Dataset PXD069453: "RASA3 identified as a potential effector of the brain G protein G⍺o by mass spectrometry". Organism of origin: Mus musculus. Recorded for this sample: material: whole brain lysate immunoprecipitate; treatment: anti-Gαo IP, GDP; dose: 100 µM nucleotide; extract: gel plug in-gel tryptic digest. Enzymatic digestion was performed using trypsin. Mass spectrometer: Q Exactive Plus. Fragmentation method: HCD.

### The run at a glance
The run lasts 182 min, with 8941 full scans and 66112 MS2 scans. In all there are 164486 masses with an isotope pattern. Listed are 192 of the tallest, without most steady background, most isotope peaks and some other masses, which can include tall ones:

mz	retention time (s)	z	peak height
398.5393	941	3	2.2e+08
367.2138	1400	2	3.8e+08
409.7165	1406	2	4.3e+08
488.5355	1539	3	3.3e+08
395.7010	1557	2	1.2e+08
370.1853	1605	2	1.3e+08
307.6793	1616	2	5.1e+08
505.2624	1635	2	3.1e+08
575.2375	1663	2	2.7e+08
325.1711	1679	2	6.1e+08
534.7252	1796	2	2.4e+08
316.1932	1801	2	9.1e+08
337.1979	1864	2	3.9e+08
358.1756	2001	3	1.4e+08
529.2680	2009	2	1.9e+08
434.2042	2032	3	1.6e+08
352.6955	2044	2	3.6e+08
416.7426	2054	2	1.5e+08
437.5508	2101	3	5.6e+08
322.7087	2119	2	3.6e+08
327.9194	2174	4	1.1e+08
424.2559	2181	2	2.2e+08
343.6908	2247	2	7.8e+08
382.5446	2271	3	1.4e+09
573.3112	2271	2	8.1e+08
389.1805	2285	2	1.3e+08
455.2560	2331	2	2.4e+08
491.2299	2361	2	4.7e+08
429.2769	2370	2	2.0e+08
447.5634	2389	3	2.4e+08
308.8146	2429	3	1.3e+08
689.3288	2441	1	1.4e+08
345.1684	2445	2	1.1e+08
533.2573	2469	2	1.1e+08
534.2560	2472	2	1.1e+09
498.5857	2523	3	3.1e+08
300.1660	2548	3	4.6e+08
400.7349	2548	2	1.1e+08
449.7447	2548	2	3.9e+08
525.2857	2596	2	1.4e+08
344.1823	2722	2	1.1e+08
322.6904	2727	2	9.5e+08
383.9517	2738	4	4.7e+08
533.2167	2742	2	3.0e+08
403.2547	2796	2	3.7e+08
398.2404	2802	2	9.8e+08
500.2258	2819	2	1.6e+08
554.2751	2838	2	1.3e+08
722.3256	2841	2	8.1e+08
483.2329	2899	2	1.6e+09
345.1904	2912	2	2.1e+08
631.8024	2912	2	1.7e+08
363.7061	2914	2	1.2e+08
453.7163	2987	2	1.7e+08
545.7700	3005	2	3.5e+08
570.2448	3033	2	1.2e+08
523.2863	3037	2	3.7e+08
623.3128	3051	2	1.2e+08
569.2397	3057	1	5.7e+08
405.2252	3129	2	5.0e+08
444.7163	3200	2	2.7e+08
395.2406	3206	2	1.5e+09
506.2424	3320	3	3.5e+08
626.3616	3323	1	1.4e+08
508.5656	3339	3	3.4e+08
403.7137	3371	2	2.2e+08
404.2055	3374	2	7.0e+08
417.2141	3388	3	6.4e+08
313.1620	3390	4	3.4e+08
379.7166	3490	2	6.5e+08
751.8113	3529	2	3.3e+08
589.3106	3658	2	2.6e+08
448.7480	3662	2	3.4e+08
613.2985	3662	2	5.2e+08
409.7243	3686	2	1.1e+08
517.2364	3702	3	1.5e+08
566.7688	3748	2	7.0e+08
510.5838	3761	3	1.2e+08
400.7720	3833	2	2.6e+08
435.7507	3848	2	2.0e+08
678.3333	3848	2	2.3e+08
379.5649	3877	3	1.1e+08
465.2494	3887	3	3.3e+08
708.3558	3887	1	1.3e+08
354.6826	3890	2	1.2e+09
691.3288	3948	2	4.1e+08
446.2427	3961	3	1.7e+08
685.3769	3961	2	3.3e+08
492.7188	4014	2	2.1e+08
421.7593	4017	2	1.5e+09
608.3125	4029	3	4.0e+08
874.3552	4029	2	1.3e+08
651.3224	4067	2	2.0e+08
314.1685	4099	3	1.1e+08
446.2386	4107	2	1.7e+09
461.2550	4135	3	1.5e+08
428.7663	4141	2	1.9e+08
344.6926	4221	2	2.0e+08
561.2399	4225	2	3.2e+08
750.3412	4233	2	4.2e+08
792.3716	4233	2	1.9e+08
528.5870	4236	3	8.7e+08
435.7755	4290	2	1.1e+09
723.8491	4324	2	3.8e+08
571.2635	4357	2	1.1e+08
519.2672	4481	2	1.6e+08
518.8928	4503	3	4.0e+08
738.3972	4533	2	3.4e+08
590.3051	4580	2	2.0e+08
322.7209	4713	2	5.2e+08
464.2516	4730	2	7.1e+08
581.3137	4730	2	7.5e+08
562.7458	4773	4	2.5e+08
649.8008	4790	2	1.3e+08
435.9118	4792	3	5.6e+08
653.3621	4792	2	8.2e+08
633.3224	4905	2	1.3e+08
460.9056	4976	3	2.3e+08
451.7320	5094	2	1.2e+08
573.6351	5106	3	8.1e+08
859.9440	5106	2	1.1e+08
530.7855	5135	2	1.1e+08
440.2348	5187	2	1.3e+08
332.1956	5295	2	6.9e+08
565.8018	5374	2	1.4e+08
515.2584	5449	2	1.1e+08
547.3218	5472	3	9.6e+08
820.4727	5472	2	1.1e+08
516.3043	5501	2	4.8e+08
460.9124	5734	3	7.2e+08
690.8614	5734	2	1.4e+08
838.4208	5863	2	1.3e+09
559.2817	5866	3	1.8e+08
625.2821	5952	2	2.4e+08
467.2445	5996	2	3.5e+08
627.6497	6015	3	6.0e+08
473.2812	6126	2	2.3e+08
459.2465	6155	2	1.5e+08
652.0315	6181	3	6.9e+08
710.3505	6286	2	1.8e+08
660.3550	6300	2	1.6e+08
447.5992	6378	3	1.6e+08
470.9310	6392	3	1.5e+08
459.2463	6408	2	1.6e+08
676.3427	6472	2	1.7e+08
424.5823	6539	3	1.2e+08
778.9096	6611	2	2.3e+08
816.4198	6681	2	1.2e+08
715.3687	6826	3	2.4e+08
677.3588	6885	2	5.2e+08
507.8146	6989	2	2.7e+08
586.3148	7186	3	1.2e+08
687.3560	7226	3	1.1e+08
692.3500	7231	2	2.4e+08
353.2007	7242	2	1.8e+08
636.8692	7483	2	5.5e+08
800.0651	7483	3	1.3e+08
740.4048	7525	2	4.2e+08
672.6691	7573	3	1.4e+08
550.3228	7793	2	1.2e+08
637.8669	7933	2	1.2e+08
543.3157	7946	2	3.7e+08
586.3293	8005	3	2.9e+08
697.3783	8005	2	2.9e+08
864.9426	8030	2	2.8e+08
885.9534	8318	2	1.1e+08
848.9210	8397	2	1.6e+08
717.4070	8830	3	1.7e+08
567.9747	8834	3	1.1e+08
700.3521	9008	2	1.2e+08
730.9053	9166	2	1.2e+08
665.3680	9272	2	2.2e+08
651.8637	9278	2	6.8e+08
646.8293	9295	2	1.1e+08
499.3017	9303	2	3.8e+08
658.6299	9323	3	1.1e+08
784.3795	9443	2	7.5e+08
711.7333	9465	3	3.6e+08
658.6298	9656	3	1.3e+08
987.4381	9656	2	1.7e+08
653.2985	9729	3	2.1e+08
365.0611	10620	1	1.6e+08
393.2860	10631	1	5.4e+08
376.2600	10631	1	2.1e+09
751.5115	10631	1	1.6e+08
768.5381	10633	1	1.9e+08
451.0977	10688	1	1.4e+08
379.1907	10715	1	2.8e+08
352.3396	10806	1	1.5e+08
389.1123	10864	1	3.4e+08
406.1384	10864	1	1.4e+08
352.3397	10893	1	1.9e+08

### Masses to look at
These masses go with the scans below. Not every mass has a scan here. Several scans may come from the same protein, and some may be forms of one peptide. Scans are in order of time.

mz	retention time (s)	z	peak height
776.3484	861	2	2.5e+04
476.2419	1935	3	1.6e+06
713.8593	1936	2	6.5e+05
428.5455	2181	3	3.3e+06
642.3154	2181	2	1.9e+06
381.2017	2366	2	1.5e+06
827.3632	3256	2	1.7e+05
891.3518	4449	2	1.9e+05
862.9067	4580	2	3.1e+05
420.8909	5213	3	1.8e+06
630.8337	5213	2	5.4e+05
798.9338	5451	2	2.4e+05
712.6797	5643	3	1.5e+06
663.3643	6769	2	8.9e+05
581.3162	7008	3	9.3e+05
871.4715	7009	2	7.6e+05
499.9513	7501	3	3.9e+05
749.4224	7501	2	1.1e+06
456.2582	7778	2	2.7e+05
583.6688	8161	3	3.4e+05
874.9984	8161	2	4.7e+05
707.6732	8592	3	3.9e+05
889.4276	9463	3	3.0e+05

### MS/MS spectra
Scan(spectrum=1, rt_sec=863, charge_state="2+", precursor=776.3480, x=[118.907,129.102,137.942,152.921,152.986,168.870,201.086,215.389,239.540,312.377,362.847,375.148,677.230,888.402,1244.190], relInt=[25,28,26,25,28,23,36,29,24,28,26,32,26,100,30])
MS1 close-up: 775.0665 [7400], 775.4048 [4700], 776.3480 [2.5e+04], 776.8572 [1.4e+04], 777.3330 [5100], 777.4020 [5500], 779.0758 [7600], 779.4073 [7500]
Leading candidate: AESSC(+57.02)KPSNSGGGANK via the M+1 peak (confidence 60%)
Protein: G protein-regulated inducer of neurite outgrowth 3 (Gprin3, Q8BWS5), if the peptide is right
Peaks accounted for:
  888.402 y10
  201.086 b2
  375.148 b4
  129.102 y1-H2O

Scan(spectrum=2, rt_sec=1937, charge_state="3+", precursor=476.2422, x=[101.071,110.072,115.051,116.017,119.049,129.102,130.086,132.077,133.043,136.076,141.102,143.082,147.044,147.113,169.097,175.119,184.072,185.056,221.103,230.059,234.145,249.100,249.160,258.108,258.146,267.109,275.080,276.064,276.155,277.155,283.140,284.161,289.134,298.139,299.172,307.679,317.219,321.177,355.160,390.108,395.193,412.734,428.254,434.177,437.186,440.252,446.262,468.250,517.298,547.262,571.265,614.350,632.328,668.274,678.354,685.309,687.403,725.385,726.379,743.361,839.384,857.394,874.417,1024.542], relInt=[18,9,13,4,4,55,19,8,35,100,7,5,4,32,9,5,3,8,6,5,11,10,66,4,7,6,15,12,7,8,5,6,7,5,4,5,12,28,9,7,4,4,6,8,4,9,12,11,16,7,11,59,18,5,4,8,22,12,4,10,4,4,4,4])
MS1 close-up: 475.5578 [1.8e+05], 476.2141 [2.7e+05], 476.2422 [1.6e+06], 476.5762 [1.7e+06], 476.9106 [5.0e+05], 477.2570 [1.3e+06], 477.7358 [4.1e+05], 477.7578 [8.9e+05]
Leading candidate: GGC(+57.02)KPANQPAEGLK (confidence 99%)
Protein: G protein-regulated inducer of neurite outgrowth 3 (Gprin3, Q8BWS5)
Peaks accounted for:
  614.350 y6
  129.102 y1-H2O
  133.043 imm. C(cam)
  147.113 y1
  130.086 y1-NH3
  101.071 imm. Q
  517.298 y5
  275.080 b3
  115.051 b2
  317.219 y3
  446.262 y4
  725.385 y7-NH3
  571.265 b6
  355.160 int(PAEG)
  685.309 b7
  428.254 y4-H2O
  283.140 int(PAN)
  307.679 y6^2
  298.139 int(PAE)
  1024.542 y10
  258.108 int(AEG)

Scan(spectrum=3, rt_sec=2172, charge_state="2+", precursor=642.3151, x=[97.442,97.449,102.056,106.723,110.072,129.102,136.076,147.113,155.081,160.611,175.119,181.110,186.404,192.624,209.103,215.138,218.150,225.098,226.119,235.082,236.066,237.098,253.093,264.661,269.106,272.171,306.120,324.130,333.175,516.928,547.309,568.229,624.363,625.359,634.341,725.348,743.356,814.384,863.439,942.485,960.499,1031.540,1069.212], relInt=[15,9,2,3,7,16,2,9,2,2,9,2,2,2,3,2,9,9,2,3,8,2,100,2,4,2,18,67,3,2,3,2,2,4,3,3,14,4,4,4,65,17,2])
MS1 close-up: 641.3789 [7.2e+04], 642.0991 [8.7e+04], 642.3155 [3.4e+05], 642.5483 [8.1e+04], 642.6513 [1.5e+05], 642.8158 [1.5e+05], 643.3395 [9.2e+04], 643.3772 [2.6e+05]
Leading candidate: DHAPGATSTLDAK (confidence 99%)
Protein: G protein-regulated inducer of neurite outgrowth 3 (Gprin3, Q8BWS5)
Peaks accounted for:
  253.093 b2
  324.130 b3
  960.499 y10
  306.120 b3-H2O
  1031.540 y11
  129.102 y1-H2O
  147.113 y1
  218.150 y2
  225.098 a2
  110.072 imm. H
  942.485 y10-H2O
  863.439 y9
  235.082 b2-H2O
  333.175 y3
  547.309 y5
  209.103 int(HA)
  634.341 y6
  226.119 int(APG)
  155.081 int(PG)
  181.110 int(HA-CO)
  215.138 int(TL)

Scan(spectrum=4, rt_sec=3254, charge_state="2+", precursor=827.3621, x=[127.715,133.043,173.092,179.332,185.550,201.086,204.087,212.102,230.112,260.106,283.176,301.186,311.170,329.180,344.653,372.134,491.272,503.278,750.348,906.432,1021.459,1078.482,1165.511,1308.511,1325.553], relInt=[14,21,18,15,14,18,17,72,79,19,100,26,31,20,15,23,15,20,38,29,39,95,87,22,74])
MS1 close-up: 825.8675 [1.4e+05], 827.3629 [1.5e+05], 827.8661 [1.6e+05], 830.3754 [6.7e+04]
Leading candidate: AGTVC(+57.02)SGN(+0.98)GVC(+57.02)SNELK (confidence 98%)
Protein: Disintegrin and metalloproteinase domain-containing protein 22 (Adam22, Q9R1V6)
Peaks accounted for:
  1078.482 y10
  1165.511 y11
  230.112 b3
  1325.553 y12
  212.102 b3-H2O
  1021.459 y9
  750.348 y6
  311.170 b4-H2O
  906.432 y8
  301.186 a4
  1308.511 y12-NH3
  133.043 imm. C(cam)
  503.278 y4
  329.180 b4
  260.106 int(VC(+57.02))

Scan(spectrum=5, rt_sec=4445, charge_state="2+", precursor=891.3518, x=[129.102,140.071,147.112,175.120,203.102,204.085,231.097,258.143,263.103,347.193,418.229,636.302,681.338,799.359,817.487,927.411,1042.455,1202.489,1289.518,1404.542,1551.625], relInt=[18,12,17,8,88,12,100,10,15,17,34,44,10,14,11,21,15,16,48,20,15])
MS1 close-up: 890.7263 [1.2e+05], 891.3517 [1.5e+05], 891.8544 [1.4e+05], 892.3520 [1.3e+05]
Leading candidate: TEFDSC(+57.02)DQYSMAAEK (confidence 99%)
Protein: Brefeldin A-inhibited guanine nucleotide-exchange protein 3 (Arfgef3, Q3UGY8)
Peaks accounted for:
  231.097 b2
  203.102 a2
  1289.518 y11
  636.302 y6
  418.229 y4
  927.411 y8
  1404.542 y12
  129.102 y1-H2O
  147.112 y1
  347.193 y3
  1202.489 y10
  263.103 int(FD)
  1551.625 y13
  1042.455 y9
  799.359 y7
  258.143 y2-H2O

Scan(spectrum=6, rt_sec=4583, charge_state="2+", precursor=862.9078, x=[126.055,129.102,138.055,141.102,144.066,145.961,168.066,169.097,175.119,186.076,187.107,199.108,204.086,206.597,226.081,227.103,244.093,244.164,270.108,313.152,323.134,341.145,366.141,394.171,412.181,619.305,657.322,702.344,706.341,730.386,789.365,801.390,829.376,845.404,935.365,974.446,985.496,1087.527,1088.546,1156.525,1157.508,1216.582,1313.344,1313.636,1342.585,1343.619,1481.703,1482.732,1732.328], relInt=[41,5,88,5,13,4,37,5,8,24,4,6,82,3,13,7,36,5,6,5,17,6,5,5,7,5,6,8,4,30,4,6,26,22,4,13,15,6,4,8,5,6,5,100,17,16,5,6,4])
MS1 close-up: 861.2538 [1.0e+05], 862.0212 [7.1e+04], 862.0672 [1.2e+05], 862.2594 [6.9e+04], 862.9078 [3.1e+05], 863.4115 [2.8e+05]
Leading candidate: ENPAPELEN(+0.98)GQEQLR (confidence 99%)
Protein: G protein-regulated inducer of neurite outgrowth 3 (Gprin3, Q8BWS5)
Peaks accounted for:
  1313.636 y11
  244.093 b2
  730.386 y6
  845.404 y7
  323.134 b3-H2O
  974.446 y8
  226.081 b2-H2O
  175.119 y1
  412.181 b4
  341.145 b3
  1216.582 y10
  1087.527 y9
  657.322 y11^2
  1481.703 y13
  394.171 b4-H2O
  313.152 a3

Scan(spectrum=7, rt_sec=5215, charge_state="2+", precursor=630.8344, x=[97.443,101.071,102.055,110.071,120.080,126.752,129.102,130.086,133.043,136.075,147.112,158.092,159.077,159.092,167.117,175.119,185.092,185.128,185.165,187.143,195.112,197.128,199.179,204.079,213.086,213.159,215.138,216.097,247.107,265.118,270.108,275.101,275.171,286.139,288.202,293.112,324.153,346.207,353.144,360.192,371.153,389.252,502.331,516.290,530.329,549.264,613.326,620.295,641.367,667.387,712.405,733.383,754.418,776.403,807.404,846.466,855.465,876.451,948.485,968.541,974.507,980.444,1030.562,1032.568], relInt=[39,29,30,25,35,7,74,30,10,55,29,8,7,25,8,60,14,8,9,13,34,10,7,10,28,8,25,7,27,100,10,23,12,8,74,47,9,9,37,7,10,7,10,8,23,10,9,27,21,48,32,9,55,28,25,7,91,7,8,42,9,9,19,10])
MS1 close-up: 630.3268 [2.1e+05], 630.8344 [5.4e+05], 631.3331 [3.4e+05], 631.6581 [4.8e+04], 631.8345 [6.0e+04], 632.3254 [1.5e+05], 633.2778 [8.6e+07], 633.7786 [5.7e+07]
Leading candidate: EYLTSHLEIR (confidence 99%)
Protein: Nck-associated protein 1 (Nckap1, P28660)
Peaks accounted for:
  265.118 a2
  855.465 y7
  288.202 y2
  175.119 y1
  136.075 imm. Y
  754.418 y6
  667.387 y5
  293.112 b2
  968.541 y8
  102.055 a1
  110.071 imm. H
  215.138 int(LT)
  530.329 y4
  275.101 b2-H2O
  187.143 int(LT-CO)
  197.128 int(LT-H2O)
  158.092 y1-NH3

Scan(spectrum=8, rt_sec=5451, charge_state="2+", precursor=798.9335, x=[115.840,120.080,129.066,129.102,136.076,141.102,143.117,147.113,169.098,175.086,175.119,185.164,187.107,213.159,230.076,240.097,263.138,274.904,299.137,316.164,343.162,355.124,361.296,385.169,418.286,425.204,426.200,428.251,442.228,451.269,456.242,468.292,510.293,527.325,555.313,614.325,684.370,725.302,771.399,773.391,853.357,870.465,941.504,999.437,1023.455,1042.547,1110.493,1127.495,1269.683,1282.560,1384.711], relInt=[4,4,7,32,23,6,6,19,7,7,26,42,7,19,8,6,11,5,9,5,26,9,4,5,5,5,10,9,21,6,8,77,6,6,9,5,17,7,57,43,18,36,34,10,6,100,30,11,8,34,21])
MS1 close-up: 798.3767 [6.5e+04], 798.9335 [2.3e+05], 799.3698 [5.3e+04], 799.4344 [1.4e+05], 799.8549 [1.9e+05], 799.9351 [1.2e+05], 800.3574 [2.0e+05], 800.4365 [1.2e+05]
Leading candidate: VIN(+0.98)NITAVSSEPPVR (confidence 90%) or VINN(+0.98)ITAVSSEPPVR (confidence 10%)
Protein: G protein-regulated inducer of neurite outgrowth 3 (Gprin3, Q8BWS5)
Peaks accounted for (top candidate):
  1042.547 y10
  468.292 y4
  771.399 y7
  185.164 a2
  870.465 y8
  941.504 y9
  175.119 y1
  343.162 int(IN(+0.98)N)
  1384.711 y13
  442.228 b4
  213.159 b2
  684.370 y6
  555.313 b5
  456.242 int(IN(+0.98)NI)
  1269.683 y12
  230.076 int(N(+0.98)N)
  187.107 int(VS)
  169.098 int(VS-H2O)
  451.269 y4-NH3
  425.204 b4-NH3

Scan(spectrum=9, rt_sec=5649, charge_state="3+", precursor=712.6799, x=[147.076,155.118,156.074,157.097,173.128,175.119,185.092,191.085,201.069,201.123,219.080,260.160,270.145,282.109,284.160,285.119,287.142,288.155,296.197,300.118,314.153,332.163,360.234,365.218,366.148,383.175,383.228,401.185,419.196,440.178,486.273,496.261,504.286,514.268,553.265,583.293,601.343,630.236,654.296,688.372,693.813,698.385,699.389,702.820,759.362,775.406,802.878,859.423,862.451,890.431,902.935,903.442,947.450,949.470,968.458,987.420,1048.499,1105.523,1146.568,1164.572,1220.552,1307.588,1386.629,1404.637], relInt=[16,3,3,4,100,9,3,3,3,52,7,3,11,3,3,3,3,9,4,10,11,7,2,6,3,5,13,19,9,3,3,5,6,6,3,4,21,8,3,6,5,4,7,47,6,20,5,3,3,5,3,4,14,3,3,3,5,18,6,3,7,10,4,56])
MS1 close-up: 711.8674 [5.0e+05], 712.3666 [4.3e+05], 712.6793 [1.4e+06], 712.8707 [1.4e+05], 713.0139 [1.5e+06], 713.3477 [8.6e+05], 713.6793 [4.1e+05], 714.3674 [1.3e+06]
Leading candidate: TVMSLSLPSDGTGDSSPGSGKR (confidence 99%)
Protein: G protein-regulated inducer of neurite outgrowth 3 (Gprin3, Q8BWS5)
Peaks accounted for:
  173.128 a2
  1404.637 y15
  201.123 b2
  702.820 y15^2
  601.343 y6
  775.406 y8
  401.185 b4-H2O
  1105.523 y12
  947.450 y10
  270.145 int(SLS-H2O)
  314.153 b3-H2O
  300.118 int(PSD)
  1307.588 y14
  419.196 b4
  288.155 int(SLS)
  175.119 y1
  332.163 b3
  219.080 int(MS)
  1220.552 y13
  514.268 b5-H2O
  759.362 y16^2
  688.372 y7
  504.286 y5
  693.813 y15-H2O^2
  1048.499 y11
  890.431 y9
  802.878 y17^2
  903.442 y19^2 M+1
  1386.629 y15-H2O
  157.097 int(PS-CO)
  968.458 y20^2
  201.069 int(MS-H2O)
  282.109 int(PSD-H2O)
  859.423 y18^2
  486.273 y5-H2O
  902.935 y19^2
  553.265 y12^2
  191.085 int(MS-CO)
  654.296 y14^2
  185.092 int(PS)
  360.234 y3

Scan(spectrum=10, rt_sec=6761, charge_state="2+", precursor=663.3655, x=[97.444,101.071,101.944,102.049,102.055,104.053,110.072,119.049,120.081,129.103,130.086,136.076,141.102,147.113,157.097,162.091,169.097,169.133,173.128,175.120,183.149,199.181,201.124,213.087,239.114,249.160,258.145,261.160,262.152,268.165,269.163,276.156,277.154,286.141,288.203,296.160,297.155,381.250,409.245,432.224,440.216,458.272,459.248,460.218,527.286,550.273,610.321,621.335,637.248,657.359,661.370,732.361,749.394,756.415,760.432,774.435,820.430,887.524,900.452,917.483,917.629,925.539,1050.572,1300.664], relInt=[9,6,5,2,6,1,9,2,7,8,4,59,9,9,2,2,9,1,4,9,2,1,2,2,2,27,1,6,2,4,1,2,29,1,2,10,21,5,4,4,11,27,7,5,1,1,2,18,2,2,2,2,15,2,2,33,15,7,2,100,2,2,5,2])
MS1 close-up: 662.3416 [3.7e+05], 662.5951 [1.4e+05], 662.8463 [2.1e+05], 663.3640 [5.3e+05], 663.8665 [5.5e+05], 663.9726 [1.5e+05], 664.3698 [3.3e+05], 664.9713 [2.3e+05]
Leading candidate: (-17.03)-QALLPAQYPVSR (confidence 99%)
Protein: G protein-regulated inducer of neurite outgrowth 3 (Gprin3, Q8BWS5)
Peaks accounted for:
  917.483 y8
  136.076 imm. Y
  458.272 y4
  297.155 int(PAQ)
  621.335 y5
  820.430 y7
  749.394 y6
  296.160 b3
  141.102 int(PA-CO)
  175.120 y1
  169.097 int(PA)
  459.248 y8^2
  101.071 imm. Q
  381.250 a4
  460.218 int(PAQY)
  409.245 b4
  268.165 a3
  900.452 y8-NH3
  732.361 y6-NH3
  262.152 y2

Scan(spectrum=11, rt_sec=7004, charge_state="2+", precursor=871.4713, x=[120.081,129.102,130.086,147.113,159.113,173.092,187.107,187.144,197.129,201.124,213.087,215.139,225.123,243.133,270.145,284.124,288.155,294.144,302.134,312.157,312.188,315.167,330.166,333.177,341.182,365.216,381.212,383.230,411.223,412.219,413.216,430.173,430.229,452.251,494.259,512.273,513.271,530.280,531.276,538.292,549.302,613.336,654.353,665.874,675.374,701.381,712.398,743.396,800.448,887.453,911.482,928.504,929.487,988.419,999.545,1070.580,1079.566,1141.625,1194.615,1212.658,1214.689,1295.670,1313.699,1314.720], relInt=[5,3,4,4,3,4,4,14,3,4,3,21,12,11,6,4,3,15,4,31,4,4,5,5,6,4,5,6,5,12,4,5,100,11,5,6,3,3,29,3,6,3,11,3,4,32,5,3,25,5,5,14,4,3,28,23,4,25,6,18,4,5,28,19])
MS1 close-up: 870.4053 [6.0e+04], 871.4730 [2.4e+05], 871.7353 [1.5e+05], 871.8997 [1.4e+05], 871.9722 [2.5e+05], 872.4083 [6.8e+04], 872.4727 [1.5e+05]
Leading candidate: ELSVTAAAAQVGLTPGEK (confidence 99%)
Protein: G protein-regulated inducer of neurite outgrowth 3 (Gprin3, Q8BWS5)
Peaks accounted for:
  430.229 y4
  701.381 y7
  312.157 b3-H2O
  531.276 y5
  1313.699 y14
  999.545 y10
  1141.625 y12
  800.448 y8
  1070.580 y11
  215.139 a2
  1212.658 y13
  928.504 y9
  412.219 y4-H2O
  225.123 b2-H2O
  654.353 b7-H2O
  243.133 b2
  270.145 int(SVT-H2O)
  512.273 b5-H2O
  1295.670 b14-NH3
  411.223 b4-H2O
  911.482 y9-NH3
  330.166 b3
  333.177 y3
  187.107 int(SV)
  147.113 y1
  284.124 int(PGE)
  201.124 int(LS)
  315.167 y3-H2O
  130.086 y1-NH3
  173.092 int(TA)
  288.155 int(SVT)
  530.280 b5
  159.113 int(SV-CO)
  513.271 y5-H2O
  129.102 y1-H2O
  743.396 b8

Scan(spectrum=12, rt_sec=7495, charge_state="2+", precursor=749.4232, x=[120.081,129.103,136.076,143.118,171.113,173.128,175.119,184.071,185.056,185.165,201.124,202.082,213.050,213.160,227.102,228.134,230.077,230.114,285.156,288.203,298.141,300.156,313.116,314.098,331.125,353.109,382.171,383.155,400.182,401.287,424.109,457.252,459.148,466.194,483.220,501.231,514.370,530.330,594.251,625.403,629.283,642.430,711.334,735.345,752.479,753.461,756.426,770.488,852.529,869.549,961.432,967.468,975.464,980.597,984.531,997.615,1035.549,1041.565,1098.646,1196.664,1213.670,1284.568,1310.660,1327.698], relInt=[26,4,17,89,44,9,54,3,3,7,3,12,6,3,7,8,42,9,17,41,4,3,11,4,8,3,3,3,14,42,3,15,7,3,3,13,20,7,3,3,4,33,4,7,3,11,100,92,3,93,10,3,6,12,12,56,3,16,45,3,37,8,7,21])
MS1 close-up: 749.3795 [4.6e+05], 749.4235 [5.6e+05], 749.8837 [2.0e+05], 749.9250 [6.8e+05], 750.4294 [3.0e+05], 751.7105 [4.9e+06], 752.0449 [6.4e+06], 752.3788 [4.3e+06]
Leading candidate: GLNDTQVQQLLLR (confidence 99%)
Protein: Brefeldin A-inhibited guanine nucleotide-exchange protein 3 (Arfgef3, Q3UGY8)
Peaks accounted for:
  869.549 y7
  770.488 y6
  143.118 a2
  997.615 y8
  175.119 y1
  171.113 b2
  401.287 y3
  230.077 int(ND)
  288.203 y2
  642.430 y5
  514.370 y4
  285.156 b3
  400.182 b4
  501.231 b5
  202.082 int(ND-CO)
  980.597 y8-NH3
  313.116 int(NDT-H2O)
  753.461 y6-NH3
  230.114 int(TQ)
  228.134 int(LN)
  331.125 int(NDT)
  629.283 b6
  711.334 b7-NH3
  483.220 b5-H2O
  852.529 y7-NH3
  1196.664 y10-NH3
  383.155 b4-NH3
  625.403 y5-NH3
  382.171 b4-H2O

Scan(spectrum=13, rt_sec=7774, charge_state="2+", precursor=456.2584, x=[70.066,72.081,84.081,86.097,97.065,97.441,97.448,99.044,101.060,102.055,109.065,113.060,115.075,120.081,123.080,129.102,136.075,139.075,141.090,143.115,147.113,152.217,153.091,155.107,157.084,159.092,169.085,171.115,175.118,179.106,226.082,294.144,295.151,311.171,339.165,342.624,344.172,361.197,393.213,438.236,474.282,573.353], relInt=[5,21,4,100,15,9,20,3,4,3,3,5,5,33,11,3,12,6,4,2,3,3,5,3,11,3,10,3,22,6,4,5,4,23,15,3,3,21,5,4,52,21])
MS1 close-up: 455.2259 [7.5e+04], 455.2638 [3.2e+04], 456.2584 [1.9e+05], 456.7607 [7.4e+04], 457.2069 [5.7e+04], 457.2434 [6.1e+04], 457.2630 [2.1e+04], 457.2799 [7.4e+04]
Leading candidate: (-17.03)-QNIVLWR (confidence 99%)
Protein: Vacuole membrane protein 1 (Vmp1, Q99KU0)
Peaks accounted for:
  86.097 imm. L/I
  474.282 y3
  311.171 a3
  175.118 y1
  361.197 y2
  72.081 imm. V
  573.353 y4
  339.165 b3
  226.082 b2
  438.236 b4
  344.172 y2-NH3
  159.092 imm. W

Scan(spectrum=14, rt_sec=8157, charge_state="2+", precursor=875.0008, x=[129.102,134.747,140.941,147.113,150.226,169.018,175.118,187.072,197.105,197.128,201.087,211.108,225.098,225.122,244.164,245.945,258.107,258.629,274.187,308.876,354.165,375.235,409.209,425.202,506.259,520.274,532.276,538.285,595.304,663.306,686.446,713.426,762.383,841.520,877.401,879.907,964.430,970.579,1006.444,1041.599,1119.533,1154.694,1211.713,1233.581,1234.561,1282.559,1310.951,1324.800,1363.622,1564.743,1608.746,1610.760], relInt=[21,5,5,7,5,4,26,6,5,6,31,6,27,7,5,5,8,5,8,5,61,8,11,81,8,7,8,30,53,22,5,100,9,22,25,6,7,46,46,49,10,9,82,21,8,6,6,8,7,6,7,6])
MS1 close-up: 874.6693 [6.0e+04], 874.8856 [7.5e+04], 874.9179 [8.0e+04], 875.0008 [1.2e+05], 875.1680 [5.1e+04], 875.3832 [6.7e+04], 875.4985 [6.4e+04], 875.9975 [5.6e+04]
Leading candidate: (-17.03)-QLEALGLAEKPQLVTR (confidence 99%)
Protein: Synaptojanin-1 (Synj1, Q8CHC4)
Peaks accounted for:
  713.426 y6
  1211.713 y11
  425.202 b4
  354.165 b3
  595.304 b6
  1041.599 y9
  970.579 y8
  201.087 int(EA)
  538.285 b5
  175.118 y1
  841.520 y7
  1154.694 y10
  1324.800 y12
  375.235 y3
  225.122 b2
  520.274 b5-H2O
  197.128 a2

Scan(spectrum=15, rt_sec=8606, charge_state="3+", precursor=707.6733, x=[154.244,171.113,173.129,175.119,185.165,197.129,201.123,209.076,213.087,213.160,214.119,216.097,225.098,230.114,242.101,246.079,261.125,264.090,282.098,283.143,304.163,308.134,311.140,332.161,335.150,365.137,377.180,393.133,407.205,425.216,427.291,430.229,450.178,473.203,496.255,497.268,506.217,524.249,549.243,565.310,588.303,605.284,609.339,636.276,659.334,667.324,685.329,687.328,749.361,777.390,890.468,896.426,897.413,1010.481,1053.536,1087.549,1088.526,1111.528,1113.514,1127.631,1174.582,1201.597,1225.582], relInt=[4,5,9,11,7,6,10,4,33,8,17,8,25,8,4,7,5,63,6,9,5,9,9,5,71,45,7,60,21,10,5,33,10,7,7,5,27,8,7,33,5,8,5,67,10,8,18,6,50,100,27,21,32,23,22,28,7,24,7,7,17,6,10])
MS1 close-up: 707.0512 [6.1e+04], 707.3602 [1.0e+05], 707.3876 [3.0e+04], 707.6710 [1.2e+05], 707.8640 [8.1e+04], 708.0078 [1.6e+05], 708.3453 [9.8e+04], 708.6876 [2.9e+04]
Leading candidate: SHTVPYPDITNFLSVDC(+57.02)R (confidence 99%)
Protein: Brefeldin A-inhibited guanine nucleotide-exchange protein 3 (Arfgef3, Q3UGY8)
Peaks accounted for:
  335.150 y2
  636.276 y5
  749.361 y6
  897.413 b8
  225.098 b2
  1111.528 b10
  1010.481 b9
  896.426 y7
  407.205 b4-H2O
  685.329 b6
  175.119 y1
  450.178 y3
  425.216 b4
  1225.582 b11
  308.134 b3-H2O
  667.324 b6-H2O
  473.203 int(PYPD)
  549.243 y4

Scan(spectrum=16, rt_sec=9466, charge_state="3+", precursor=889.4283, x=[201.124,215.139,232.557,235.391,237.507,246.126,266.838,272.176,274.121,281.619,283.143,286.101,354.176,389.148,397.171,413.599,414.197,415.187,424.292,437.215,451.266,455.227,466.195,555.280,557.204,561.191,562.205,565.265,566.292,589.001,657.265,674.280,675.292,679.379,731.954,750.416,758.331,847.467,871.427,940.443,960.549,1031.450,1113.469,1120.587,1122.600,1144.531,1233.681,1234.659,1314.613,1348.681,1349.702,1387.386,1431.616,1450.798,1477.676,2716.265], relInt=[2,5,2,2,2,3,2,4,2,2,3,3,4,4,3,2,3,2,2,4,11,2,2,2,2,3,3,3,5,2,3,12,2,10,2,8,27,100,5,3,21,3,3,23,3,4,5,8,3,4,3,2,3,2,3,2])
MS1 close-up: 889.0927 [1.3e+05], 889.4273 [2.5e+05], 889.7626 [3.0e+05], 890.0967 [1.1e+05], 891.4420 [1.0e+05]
Leading candidate: EIGDC(+57.02)VPGAGATSTDLC(+57.02)LPALDYLR via the M+2 peak (confidence 90%)
Protein: Brefeldin A-inhibited guanine nucleotide-exchange protein 3 (Arfgef3, Q3UGY8)
Peaks accounted for:
  847.467 y7
  1120.587 y9
  960.549 y8
  674.280 b6
  451.266 y3
  679.379 y5
  750.416 y6
  1233.681 y10
  566.292 y4
  215.139 a2
  1348.681 y11
  354.176 int(PGAGA)
  389.148 int(DLC(+57.02))
  397.171 b4-H2O
  283.143 int(PGAG)
  1431.616 b15
  246.126 int(LC(+57.02)-CO)
  274.121 int(LC(+57.02))
  557.204 b5-H2O
  415.187 b4
  455.227 int(PGAGAT)

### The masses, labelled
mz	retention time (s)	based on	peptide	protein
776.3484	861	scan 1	AESSC(+57.02)KPSNSGGGANK via the M+1 peak (uncertain)	Gprin3, if the peptide is right
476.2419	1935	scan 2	GGC(+57.02)KPANQPAEGLK	Gprin3
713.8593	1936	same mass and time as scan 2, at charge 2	GGC(+57.02)KPANQPAEGLK	Gprin3
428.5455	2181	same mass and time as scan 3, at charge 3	DHAPGATSTLDAK	Gprin3
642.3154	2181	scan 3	DHAPGATSTLDAK	Gprin3
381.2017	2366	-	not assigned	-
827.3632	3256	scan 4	AGTVC(+57.02)SGN(+0.98)GVC(+57.02)SNELK	Adam22
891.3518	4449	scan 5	TEFDSC(+57.02)DQYSMAAEK	Arfgef3
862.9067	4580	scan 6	ENPAPELEN(+0.98)GQEQLR	Gprin3
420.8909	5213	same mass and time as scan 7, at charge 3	EYLTSHLEIR	Nckap1
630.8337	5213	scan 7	EYLTSHLEIR	Nckap1
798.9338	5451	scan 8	VIN(+0.98)NITAVSSEPPVR (site uncertain)	Gprin3
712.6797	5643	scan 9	TVMSLSLPSDGTGDSSPGSGKR	Gprin3
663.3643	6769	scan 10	(-17.03)-QALLPAQYPVSR	Gprin3
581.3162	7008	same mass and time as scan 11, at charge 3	ELSVTAAAAQVGLTPGEK	Gprin3
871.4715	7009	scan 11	ELSVTAAAAQVGLTPGEK	Gprin3
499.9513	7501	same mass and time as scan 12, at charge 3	GLNDTQVQQLLLR	Arfgef3
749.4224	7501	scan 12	GLNDTQVQQLLLR	Arfgef3
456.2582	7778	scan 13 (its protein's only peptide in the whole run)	(-17.03)-QNIVLWR	Vmp1 (rests on one peptide)
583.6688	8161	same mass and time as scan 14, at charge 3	(-17.03)-QLEALGLAEKPQLVTR	Synj1
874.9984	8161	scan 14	(-17.03)-QLEALGLAEKPQLVTR	Synj1
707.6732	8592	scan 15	SHTVPYPDITNFLSVDC(+57.02)R	Arfgef3
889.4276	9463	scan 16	EIGDC(+57.02)VPGAGATSTDLC(+57.02)LPALDYLR via the M+2 peak	Arfgef3

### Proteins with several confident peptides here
- Scans 2, 3, 6, 8, 9, 10 and 11: 7 peptides of G protein-regulated inducer of neurite outgrowth 3 (Gprin3, Q8BWS5). These scans cover residues 218-232, 274-285, 337-351, 400-413, 537-549, 590-611 and 633-650 of its 763 residues. Scan 1 may belong here too.
- Scans 5, 12, 15 and 16: 4 peptides of Brefeldin A-inhibited guanine nucleotide-exchange protein 3 (Arfgef3, Q3UGY8). These scans cover residues 445-457, 562-579, 602-616 and 1367-1391 of its 2170 residues.